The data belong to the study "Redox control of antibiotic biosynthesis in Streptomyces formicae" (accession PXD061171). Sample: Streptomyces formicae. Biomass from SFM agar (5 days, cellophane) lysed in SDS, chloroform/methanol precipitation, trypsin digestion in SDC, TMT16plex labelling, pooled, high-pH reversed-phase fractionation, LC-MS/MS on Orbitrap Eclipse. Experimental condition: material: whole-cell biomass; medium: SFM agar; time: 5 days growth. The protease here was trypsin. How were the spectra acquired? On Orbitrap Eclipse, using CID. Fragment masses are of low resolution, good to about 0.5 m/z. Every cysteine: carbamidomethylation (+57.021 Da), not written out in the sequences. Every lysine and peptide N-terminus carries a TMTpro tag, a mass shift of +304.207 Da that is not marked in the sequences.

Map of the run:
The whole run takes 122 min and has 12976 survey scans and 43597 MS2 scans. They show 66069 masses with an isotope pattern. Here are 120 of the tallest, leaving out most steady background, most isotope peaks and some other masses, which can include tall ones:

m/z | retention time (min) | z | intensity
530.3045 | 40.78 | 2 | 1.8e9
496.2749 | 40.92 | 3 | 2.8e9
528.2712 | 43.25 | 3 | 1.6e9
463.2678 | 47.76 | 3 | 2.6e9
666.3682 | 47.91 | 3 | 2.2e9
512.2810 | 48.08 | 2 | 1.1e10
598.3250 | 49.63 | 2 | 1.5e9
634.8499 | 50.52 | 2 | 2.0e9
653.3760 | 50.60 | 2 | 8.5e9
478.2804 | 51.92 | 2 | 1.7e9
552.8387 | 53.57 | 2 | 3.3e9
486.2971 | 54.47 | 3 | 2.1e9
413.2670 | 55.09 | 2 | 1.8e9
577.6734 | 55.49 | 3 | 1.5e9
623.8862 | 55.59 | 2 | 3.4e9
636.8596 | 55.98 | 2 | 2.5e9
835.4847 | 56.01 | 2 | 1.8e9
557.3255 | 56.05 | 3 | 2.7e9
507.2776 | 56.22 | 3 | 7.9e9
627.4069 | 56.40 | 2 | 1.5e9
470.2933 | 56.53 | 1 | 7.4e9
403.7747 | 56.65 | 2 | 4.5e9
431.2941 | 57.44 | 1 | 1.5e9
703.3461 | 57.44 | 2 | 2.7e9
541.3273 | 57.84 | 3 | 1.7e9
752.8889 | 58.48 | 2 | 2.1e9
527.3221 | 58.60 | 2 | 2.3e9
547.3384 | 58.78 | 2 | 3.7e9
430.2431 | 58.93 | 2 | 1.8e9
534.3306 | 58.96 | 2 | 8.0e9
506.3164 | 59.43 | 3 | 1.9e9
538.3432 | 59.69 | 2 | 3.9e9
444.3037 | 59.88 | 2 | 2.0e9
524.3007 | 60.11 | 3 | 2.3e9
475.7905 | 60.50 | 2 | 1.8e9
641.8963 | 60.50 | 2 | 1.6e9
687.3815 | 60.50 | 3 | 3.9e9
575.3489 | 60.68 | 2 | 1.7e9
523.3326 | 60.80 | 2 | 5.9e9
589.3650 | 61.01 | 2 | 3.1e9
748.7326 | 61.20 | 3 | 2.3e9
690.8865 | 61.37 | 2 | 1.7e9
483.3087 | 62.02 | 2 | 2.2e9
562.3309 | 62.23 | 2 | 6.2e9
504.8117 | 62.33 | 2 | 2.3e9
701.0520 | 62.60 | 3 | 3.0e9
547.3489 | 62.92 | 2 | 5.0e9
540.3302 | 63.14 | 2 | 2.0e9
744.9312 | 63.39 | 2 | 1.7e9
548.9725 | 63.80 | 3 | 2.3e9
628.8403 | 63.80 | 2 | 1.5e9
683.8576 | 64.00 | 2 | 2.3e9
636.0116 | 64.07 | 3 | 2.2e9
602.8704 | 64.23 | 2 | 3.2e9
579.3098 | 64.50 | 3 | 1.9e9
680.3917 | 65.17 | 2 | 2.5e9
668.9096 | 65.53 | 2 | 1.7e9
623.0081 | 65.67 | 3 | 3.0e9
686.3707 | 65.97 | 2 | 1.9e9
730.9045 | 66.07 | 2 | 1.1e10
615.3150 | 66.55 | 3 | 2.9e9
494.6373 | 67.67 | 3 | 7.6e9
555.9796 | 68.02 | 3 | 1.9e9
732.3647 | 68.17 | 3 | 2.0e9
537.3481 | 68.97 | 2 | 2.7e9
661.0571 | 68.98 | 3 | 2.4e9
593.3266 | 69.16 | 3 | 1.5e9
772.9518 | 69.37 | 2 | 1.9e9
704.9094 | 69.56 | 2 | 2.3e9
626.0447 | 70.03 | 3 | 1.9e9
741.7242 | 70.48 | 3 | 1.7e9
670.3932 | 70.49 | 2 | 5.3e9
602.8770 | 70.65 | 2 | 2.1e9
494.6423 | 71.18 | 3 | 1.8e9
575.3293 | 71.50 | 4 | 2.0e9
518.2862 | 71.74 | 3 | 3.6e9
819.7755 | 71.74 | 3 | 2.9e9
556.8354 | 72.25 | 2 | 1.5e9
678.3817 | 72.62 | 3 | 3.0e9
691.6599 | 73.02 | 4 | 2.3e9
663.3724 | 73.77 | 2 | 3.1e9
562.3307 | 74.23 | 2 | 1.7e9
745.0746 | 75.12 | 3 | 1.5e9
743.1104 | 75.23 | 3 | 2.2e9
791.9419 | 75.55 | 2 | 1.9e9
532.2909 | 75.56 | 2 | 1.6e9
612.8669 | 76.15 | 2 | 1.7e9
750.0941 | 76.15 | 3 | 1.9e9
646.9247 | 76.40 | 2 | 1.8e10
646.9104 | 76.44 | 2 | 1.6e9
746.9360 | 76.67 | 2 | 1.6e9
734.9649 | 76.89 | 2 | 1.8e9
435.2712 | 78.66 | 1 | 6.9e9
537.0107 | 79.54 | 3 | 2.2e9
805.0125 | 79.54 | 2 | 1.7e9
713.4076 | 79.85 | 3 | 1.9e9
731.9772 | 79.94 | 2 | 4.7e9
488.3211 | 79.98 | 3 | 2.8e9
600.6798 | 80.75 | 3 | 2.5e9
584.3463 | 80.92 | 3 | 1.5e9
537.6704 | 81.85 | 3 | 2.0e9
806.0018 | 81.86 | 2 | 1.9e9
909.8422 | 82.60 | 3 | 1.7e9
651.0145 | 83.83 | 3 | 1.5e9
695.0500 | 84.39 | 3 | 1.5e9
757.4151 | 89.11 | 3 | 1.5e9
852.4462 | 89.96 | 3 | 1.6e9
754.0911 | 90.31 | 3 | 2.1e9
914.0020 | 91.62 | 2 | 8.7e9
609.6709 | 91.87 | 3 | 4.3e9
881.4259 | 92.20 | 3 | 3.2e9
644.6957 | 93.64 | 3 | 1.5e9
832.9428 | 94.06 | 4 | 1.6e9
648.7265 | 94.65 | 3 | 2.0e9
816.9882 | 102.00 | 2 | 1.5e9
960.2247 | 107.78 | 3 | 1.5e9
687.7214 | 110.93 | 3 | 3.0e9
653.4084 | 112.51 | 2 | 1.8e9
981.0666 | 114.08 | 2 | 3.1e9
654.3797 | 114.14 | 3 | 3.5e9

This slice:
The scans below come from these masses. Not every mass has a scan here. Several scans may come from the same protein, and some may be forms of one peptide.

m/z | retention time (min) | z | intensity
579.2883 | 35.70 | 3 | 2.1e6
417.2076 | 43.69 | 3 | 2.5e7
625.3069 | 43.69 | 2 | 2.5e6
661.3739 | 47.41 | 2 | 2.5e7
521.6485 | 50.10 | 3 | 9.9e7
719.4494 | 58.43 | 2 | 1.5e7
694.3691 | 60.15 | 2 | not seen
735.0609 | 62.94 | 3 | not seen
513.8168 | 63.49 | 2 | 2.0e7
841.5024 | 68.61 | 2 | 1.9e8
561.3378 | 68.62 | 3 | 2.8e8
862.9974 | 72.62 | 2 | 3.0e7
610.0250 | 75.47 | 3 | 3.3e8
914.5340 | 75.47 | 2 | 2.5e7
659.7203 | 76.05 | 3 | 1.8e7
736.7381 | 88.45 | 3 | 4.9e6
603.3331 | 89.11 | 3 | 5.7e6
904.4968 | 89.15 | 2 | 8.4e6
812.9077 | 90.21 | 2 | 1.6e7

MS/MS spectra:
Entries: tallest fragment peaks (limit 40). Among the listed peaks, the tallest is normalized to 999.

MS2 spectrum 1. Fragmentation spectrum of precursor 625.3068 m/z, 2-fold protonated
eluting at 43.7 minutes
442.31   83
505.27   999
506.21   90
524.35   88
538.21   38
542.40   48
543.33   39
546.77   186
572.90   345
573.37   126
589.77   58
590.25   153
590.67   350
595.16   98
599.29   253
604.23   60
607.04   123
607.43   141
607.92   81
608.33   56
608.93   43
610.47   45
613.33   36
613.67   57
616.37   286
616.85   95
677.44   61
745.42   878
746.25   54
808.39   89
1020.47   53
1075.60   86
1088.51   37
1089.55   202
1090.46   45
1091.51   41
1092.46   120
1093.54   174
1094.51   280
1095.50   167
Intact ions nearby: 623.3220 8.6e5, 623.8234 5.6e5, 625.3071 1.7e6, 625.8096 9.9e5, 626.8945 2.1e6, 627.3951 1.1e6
Candidate: HMGDSGWR
Match confidence: 0.90
From: Chaperone protein DnaK (dnaK, A0A291QK95)
Peaks accounted for:
mz,ion
442.31,b(1)
505.27,y(4)
506.21,y(4) isotope
573.37,b(2)
613.33,b(3)-17
616.37,precursor-18^2+
677.44,y(6)
745.42,b(4)
746.25,b(4) isotope
808.39,y(7)
1075.60,b(7)

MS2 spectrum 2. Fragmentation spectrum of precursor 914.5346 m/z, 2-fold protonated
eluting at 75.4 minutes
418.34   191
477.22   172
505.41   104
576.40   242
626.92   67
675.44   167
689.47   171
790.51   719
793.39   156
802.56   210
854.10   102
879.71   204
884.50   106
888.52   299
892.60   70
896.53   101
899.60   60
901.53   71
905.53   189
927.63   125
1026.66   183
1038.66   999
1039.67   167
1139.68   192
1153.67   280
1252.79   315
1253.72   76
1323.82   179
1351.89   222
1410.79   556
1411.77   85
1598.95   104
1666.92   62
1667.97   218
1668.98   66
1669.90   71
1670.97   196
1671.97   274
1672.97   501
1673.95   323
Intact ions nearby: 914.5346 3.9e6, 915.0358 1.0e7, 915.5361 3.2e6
Candidate: LSAVDHVILVGGSTR
Match confidence: 0.99
From: Chaperone protein DnaK (dnaK, A0A291QK95)
Peaks accounted for:
mz,ion
418.34,b(1)
477.22,y(5)
505.41,b(2)
576.40,y(6) or b(3)
675.44,b(4)
689.47,y(7)
790.51,b(5)
802.56,y(8)
884.50,y(9)-17
899.60,a(6)
901.53,y(9)
905.53,precursor-18^2+
927.63,b(6)
1026.66,b(7)
1038.66,y(10)
1039.67,y(10) isotope
1139.68,b(8)
1153.67,y(11)
1252.79,y(12)
1253.72,y(12) isotope
1323.82,y(13)
1351.89,b(10)
1410.79,y(14)
1411.77,y(14) isotope

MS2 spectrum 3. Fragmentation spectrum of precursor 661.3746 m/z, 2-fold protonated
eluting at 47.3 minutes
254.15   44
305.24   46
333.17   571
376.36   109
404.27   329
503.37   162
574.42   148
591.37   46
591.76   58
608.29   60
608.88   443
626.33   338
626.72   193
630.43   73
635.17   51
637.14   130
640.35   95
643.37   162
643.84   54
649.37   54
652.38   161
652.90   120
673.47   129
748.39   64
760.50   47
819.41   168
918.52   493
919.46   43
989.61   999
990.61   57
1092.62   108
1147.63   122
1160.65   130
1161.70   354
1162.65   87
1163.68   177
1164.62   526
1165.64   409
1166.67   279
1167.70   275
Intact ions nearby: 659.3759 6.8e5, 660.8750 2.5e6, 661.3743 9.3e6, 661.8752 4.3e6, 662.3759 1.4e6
Candidate: VVAVSNDGTR
Match confidence: 0.99
From: Putative DNA-binding protein (KY5_5984c, A0A291QHC9)
Peaks accounted for:
mz,ion
333.17,y(3)
376.36,a(1)
404.27,b(1)
503.37,b(2)
574.42,b(3)
649.37,y(6)
652.38,precursor-18^2+
673.47,b(4)
748.39,y(7)
760.50,b(5)
819.41,y(8)
918.52,y(9)
919.46,y(9) isotope
989.61,b(7)
990.61,b(7) isotope
1147.63,b(9)

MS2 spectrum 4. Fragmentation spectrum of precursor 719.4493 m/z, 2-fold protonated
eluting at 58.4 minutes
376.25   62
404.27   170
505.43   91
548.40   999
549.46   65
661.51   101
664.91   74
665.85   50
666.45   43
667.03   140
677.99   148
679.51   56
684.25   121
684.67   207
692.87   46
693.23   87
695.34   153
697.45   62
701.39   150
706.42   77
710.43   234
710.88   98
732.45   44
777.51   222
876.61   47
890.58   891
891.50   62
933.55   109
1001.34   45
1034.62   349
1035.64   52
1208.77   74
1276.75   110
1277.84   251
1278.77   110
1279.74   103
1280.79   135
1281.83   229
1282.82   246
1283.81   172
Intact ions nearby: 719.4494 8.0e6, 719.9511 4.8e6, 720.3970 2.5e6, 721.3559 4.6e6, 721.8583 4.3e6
Candidate: VTGGSALPK
Match confidence: 0.99
From: Chaperone protein DnaK (dnaK, A0A291QK95)
Peaks accounted for:
mz,ion
376.25,a(1)
404.27,b(1)
505.43,b(2)
548.40,y(2)
549.46,y(2) isotope
661.51,y(3)
706.42,b(5)
710.43,precursor-18^2+
732.45,y(4)
777.51,b(6)
876.61,y(6)
890.58,b(7)
891.50,b(7) isotope
933.55,y(7)
1034.62,y(8)
1035.64,y(8) isotope

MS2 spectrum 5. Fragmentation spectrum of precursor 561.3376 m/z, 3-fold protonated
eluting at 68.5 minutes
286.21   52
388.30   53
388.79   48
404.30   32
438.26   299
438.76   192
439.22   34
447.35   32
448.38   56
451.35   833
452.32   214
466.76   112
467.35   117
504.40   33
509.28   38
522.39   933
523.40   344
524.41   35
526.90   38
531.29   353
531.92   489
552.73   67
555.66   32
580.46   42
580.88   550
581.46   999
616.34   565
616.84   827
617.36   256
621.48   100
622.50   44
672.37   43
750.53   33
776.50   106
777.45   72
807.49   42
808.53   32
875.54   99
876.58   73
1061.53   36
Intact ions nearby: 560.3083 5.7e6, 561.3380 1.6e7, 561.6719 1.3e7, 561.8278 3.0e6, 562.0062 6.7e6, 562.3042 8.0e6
Candidate: SGDVLVGEVAK
Match confidence: 0.99
From: Chaperone protein DnaK (dnaK, A0A291QK95)
Peaks accounted for:
mz,ion
388.79,b(5)^2+
404.30,y(5)^2+
438.26,b(6)^2+
451.35,y(1)
452.32,y(1) isotope
466.76,b(7)^2+
504.40,y(2)-18
522.39,y(2)
523.40,y(2) isotope
531.29,b(8)^2+
580.88,b(9)^2+
616.84,b(10)^2+
621.48,y(3)
622.50,y(3) isotope
750.53,y(4)
776.50,b(5)
807.49,y(5)
875.54,b(6)
1061.53,b(8)

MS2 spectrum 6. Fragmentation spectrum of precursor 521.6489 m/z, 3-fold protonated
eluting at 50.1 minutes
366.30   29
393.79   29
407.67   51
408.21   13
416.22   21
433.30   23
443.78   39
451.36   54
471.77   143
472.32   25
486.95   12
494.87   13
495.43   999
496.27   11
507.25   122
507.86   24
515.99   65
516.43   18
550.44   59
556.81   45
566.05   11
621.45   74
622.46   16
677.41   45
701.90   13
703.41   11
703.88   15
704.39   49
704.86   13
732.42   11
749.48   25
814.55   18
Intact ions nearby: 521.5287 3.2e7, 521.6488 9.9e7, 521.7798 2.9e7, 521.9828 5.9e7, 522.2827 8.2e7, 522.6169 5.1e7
Candidate: QPFHQAVK
Match confidence: 0.99
From: Chaperone protein DnaK (dnaK, A0A291QK95)
Peaks accounted for:
mz,ion
407.67,b(4)^2+
443.78,y(5)^2+
451.36,y(1)
471.77,b(5)^2+
507.25,b(6)^2+
550.44,y(2)
621.45,y(3)
622.46,y(3) isotope
677.41,b(3)
749.48,y(4)

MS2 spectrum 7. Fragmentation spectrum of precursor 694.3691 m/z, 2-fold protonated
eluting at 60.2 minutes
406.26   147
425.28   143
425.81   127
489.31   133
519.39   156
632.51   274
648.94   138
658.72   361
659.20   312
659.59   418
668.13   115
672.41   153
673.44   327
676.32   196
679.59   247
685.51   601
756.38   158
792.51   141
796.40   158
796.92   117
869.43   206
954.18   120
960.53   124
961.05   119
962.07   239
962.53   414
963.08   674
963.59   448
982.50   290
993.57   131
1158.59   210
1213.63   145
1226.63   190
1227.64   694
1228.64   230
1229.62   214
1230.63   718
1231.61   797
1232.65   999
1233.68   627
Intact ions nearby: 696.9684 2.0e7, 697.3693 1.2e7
Candidate: TLLCGGSYGR
Match confidence: 0.90
From: Beta-lactamase class C penicillin binding protein (KY5_2286c, A0A291Q793)
Peaks accounted for:
mz,ion
406.26,b(1)
519.39,b(2)
632.51,b(3)
685.51,precursor-18^2+
756.38,y(7)
792.51,b(4)
869.43,y(8)
982.50,y(9)
993.57,b(7)
1213.63,b(9)

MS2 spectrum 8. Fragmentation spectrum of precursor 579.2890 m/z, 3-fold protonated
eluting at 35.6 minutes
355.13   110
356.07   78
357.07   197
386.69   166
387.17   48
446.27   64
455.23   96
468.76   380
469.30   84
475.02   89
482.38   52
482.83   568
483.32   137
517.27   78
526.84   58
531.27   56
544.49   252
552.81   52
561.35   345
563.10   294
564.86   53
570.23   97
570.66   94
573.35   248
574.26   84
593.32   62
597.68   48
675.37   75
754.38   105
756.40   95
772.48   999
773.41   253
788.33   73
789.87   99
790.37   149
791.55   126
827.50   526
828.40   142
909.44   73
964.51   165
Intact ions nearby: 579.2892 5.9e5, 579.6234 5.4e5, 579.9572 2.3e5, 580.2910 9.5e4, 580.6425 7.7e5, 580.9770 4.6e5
Candidate: QCYAHPTGPGSTR
Match confidence: 0.99
From: Choice-of-anchor A family protein (KY5_0764, A0A291Q2F1)
Peaks accounted for:
mz,ion
386.69,y(8)^2+
446.27,y(9)-18^2+
455.23,y(9)^2+
482.83,b(5)^2+
517.27,y(5)
531.27,b(6)^2+
593.32,b(2)
675.37,y(7)
756.40,b(3)
772.48,y(8)
773.41,y(8) isotope
827.50,b(4)
828.40,b(4) isotope
909.44,y(9)
964.51,b(5)

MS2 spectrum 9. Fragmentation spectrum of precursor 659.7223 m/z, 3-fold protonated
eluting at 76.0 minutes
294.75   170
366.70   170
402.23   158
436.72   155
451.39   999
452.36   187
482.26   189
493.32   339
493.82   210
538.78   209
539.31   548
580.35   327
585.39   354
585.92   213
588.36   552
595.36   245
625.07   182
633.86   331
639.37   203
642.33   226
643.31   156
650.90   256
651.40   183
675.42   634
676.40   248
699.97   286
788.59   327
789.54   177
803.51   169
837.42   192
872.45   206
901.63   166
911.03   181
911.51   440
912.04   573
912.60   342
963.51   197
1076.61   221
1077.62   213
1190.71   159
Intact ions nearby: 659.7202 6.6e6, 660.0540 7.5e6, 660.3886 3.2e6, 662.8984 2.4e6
Candidate: EQGIACIIISHK
Match confidence: 0.99
From: L-arabinose transport ATP-binding protein AraG (KY5_6803c, A0A291QJC8)
Peaks accounted for:
mz,ion
294.75,y(2)^2+
366.70,b(4)^2+
402.23,b(5)^2+
451.39,y(1)
452.36,y(1) isotope
482.26,b(6)^2+
538.78,b(7)^2+
588.36,y(2)
595.36,b(8)^2+
675.42,y(3)
676.40,y(3) isotope
788.59,y(4)
789.54,y(4) isotope
803.51,b(5)
901.63,y(5)
963.51,b(6)
1076.61,b(7)

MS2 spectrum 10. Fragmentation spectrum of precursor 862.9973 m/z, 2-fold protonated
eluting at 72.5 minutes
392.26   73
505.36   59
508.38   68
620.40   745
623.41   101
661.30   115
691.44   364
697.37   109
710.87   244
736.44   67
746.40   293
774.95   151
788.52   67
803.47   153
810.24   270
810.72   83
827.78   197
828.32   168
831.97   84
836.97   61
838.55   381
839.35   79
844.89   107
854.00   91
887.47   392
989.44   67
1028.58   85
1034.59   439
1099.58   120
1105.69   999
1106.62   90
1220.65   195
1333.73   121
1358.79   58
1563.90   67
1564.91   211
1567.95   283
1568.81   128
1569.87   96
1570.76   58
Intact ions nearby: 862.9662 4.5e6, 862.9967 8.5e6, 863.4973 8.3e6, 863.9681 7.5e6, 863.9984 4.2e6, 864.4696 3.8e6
Candidate: SIDAPVPPVVEAAR
Match confidence: 0.90
From: Glutamyl-tRNA(Gln) amidotransferase subunit A (gatA, A0ABY3WLT0)
Peaks accounted for:
mz,ion
392.26,b(1)
505.36,b(2)
620.40,b(3)
691.44,b(4)
788.52,b(5)
838.55,y(8)
854.00,precursor-18^2+
887.47,b(6)
1034.59,y(10)
1105.69,y(11)
1106.62,y(11) isotope
1220.65,y(12)
1333.73,y(13)

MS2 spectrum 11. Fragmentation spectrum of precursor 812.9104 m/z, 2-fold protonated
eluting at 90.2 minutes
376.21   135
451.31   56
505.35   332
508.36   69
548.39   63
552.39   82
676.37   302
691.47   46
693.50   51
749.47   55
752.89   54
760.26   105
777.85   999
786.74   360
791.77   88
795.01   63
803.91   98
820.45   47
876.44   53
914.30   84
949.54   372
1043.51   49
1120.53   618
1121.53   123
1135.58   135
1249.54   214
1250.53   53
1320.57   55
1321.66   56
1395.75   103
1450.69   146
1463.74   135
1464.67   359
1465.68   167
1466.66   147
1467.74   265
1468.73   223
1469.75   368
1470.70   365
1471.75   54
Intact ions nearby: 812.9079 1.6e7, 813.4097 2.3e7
Candidate: AEPFAEWWER
Match confidence: 0.99
From: DUF6879 domain-containing protein (KY5_5006c, A0A291QEW5)
Peaks accounted for:
mz,ion
376.21,b(1)
505.35,b(2)
676.37,y(4)
749.47,b(4)
803.91,precursor-18^2+
820.45,b(5)
876.44,y(6)
949.54,b(6)
1120.53,y(8)
1121.53,y(8) isotope
1135.58,b(7)
1249.54,y(9)
1250.53,y(9) isotope
1321.66,b(8)
1450.69,b(9)

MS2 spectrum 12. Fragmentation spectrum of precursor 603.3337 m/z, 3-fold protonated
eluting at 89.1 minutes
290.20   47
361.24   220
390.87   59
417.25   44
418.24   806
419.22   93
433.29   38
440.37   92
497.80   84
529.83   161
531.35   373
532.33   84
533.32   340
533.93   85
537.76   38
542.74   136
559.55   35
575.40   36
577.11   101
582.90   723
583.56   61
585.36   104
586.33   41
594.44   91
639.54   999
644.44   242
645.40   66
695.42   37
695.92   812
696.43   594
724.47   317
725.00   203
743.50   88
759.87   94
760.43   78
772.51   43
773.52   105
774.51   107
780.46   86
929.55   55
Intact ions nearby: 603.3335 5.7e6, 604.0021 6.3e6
Candidate: FAAGEVDAVLIGADR
Match confidence: 0.99
From: Methylthioribose-1-phosphate isomerase (mtnA, A0A291Q9K0)
Peaks accounted for:
mz,ion
290.20,y(2)
361.24,y(3)
418.24,y(4)
419.22,y(4) isotope
440.37,b(6)^2+
497.80,b(7)^2+
531.35,y(5)
532.33,y(5) isotope
533.32,b(8)^2+
582.90,b(9)^2+
594.44,b(3)
639.54,b(10)^2+
644.44,y(6)
645.40,y(6) isotope
695.92,b(11)^2+
724.47,b(12)^2+
743.50,y(7)
759.87,b(13)^2+
780.46,b(5)
929.55,y(9)

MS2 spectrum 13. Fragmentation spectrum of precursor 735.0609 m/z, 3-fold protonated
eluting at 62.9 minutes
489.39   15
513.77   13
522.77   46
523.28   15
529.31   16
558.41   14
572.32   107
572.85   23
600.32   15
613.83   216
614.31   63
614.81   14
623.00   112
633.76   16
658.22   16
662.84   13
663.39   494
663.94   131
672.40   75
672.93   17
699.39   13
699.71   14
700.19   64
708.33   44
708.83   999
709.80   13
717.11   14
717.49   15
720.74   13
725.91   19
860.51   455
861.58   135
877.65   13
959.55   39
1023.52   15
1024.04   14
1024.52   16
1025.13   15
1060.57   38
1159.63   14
Candidate: SGHEVTEVTVPYAPVTGR
Match confidence: 0.90
From: Methylthioribose-1-phosphate isomerase (mtnA, A0A291Q9K0)
Peaks accounted for:
mz,ion
522.77,b(7)^2+
572.32,b(8)^2+
613.83,b(9)-18^2+
623.00,b(9)^2+
663.39,b(10)-18^2+
672.40,b(10)^2+
860.51,y(8)
861.58,y(8) isotope
959.55,y(9)
1060.57,y(10)

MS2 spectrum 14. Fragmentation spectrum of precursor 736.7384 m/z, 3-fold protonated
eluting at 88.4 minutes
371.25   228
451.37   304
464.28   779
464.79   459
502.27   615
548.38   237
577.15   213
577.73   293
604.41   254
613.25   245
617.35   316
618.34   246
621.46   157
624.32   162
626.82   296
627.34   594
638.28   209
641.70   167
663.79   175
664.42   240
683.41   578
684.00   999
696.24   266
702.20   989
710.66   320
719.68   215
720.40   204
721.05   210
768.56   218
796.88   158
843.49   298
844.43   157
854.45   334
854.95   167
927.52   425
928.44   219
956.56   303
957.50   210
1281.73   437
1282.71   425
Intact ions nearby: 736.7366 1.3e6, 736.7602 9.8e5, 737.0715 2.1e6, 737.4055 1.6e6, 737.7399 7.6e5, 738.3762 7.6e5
Candidate: WIHADPEVLILDEPTR
Match confidence: 0.99
From: L-arabinose transport ATP-binding protein AraG (KY5_6803c, A0A291QJC8)
Peaks accounted for:
mz,ion
371.25,b(3)^2+
464.28,b(5)^2+
502.27,y(4)
604.41,b(2)
617.35,y(5)
626.82,b(8)^2+
641.70,y(11)^2+
683.41,b(9)^2+
796.88,b(11)^2+
843.49,y(7)
844.43,y(7) isotope
854.45,b(12)^2+
927.52,b(5)
928.44,b(5) isotope
956.56,y(8)
957.50,y(8) isotope
1281.73,y(11)
1282.71,y(11) isotope

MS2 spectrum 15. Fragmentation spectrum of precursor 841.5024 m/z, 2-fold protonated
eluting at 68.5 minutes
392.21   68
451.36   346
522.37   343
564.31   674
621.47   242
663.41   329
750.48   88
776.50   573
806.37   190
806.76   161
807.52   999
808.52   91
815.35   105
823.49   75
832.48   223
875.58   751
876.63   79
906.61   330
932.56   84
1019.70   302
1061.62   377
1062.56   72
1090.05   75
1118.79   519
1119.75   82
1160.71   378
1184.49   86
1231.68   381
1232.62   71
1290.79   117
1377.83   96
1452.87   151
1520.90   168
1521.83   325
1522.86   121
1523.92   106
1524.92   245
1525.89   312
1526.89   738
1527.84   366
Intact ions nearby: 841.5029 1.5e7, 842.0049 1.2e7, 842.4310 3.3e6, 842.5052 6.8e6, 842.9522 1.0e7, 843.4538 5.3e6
Same neutral mass as scan 5, in a different charge state and at about the same time. Shared peaks include scan 5's b(5), b(6), b(8), y(1), y(2), y(3), y(4) and y(5).
Candidate: SGDVLVGEVAK
Match confidence: 0.99
From: Chaperone protein DnaK (dnaK, A0A291QK95)
Peaks accounted for:
mz,ion
392.21,b(1)
451.36,y(1)
522.37,y(2)
564.31,b(3)
621.47,y(3)
663.41,b(4)
750.48,y(4)
776.50,b(5)
807.52,y(5)
808.52,y(5) isotope
832.48,precursor-18^2+
875.58,b(6)
876.63,b(6) isotope
906.61,y(6)
932.56,b(7)
1019.70,y(7)
1061.62,b(8)
1062.56,b(8) isotope
1118.79,y(8)
1119.75,y(8) isotope
1160.71,b(9)
1231.68,b(10)
1232.62,b(10) isotope
1290.79,y(10)

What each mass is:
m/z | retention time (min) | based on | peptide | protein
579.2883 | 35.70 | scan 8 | QCYAHPTGPGSTR | Choice-of-anchor A family protein (A0A291Q2F1)
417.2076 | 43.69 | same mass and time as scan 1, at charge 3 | HMGDSGWR | dnaK
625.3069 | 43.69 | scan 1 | HMGDSGWR | dnaK
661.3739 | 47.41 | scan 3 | VVAVSNDGTR | Putative DNA-binding protein (A0A291QHC9)
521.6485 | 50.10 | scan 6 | QPFHQAVK | dnaK
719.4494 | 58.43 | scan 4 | VTGGSALPK | dnaK
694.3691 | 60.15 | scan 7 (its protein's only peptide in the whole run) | TLLCGGSYGR | Beta-lactamase class C penicillin binding protein (A0A291Q793) (rests on one peptide)
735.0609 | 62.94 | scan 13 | SGHEVTEVTVPYAPVTGR | mtnA
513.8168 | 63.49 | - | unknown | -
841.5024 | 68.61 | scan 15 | SGDVLVGEVAK | dnaK
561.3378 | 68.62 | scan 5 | SGDVLVGEVAK | dnaK
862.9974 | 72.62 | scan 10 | SIDAPVPPVVEAAR | gatA
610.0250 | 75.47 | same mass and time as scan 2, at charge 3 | LSAVDHVILVGGSTR | dnaK
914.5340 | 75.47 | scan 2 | LSAVDHVILVGGSTR | dnaK
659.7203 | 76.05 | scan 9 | EQGIACIIISHK | L-arabinose transport ATP-binding protein AraG (A0A291QJC8)
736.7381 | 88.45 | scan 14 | WIHADPEVLILDEPTR | L-arabinose transport ATP-binding protein AraG (A0A291QJC8)
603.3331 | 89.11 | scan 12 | FAAGEVDAVLIGADR | mtnA
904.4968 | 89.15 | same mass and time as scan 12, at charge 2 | FAAGEVDAVLIGADR | mtnA
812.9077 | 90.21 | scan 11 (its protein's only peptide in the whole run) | AEPFAEWWER | DUF6879 domain-containing protein (A0A291QEW5) (rests on one peptide)

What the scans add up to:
- Scans 1, 2, 4, 5, 6 and 15: 5 peptides of Chaperone protein DnaK (dnaK, A0A291QK95). These scans cover residues 45-55, 72-79, 294-301, 307-321 and 477-485 of its 617 residues.
- Scans 9 and 14: 2 peptides of L-arabinose transport ATP-binding protein AraG (KY5_6803c, A0A291QJC8). These scans cover residues 191-202 and 431-446 of its 521 residues.
- Scans 12 and 13: 2 peptides of Methylthioribose-1-phosphate isomerase (mtnA, A0A291Q9K0). These scans cover residues 246-260 and 312-329 of its 388 residues.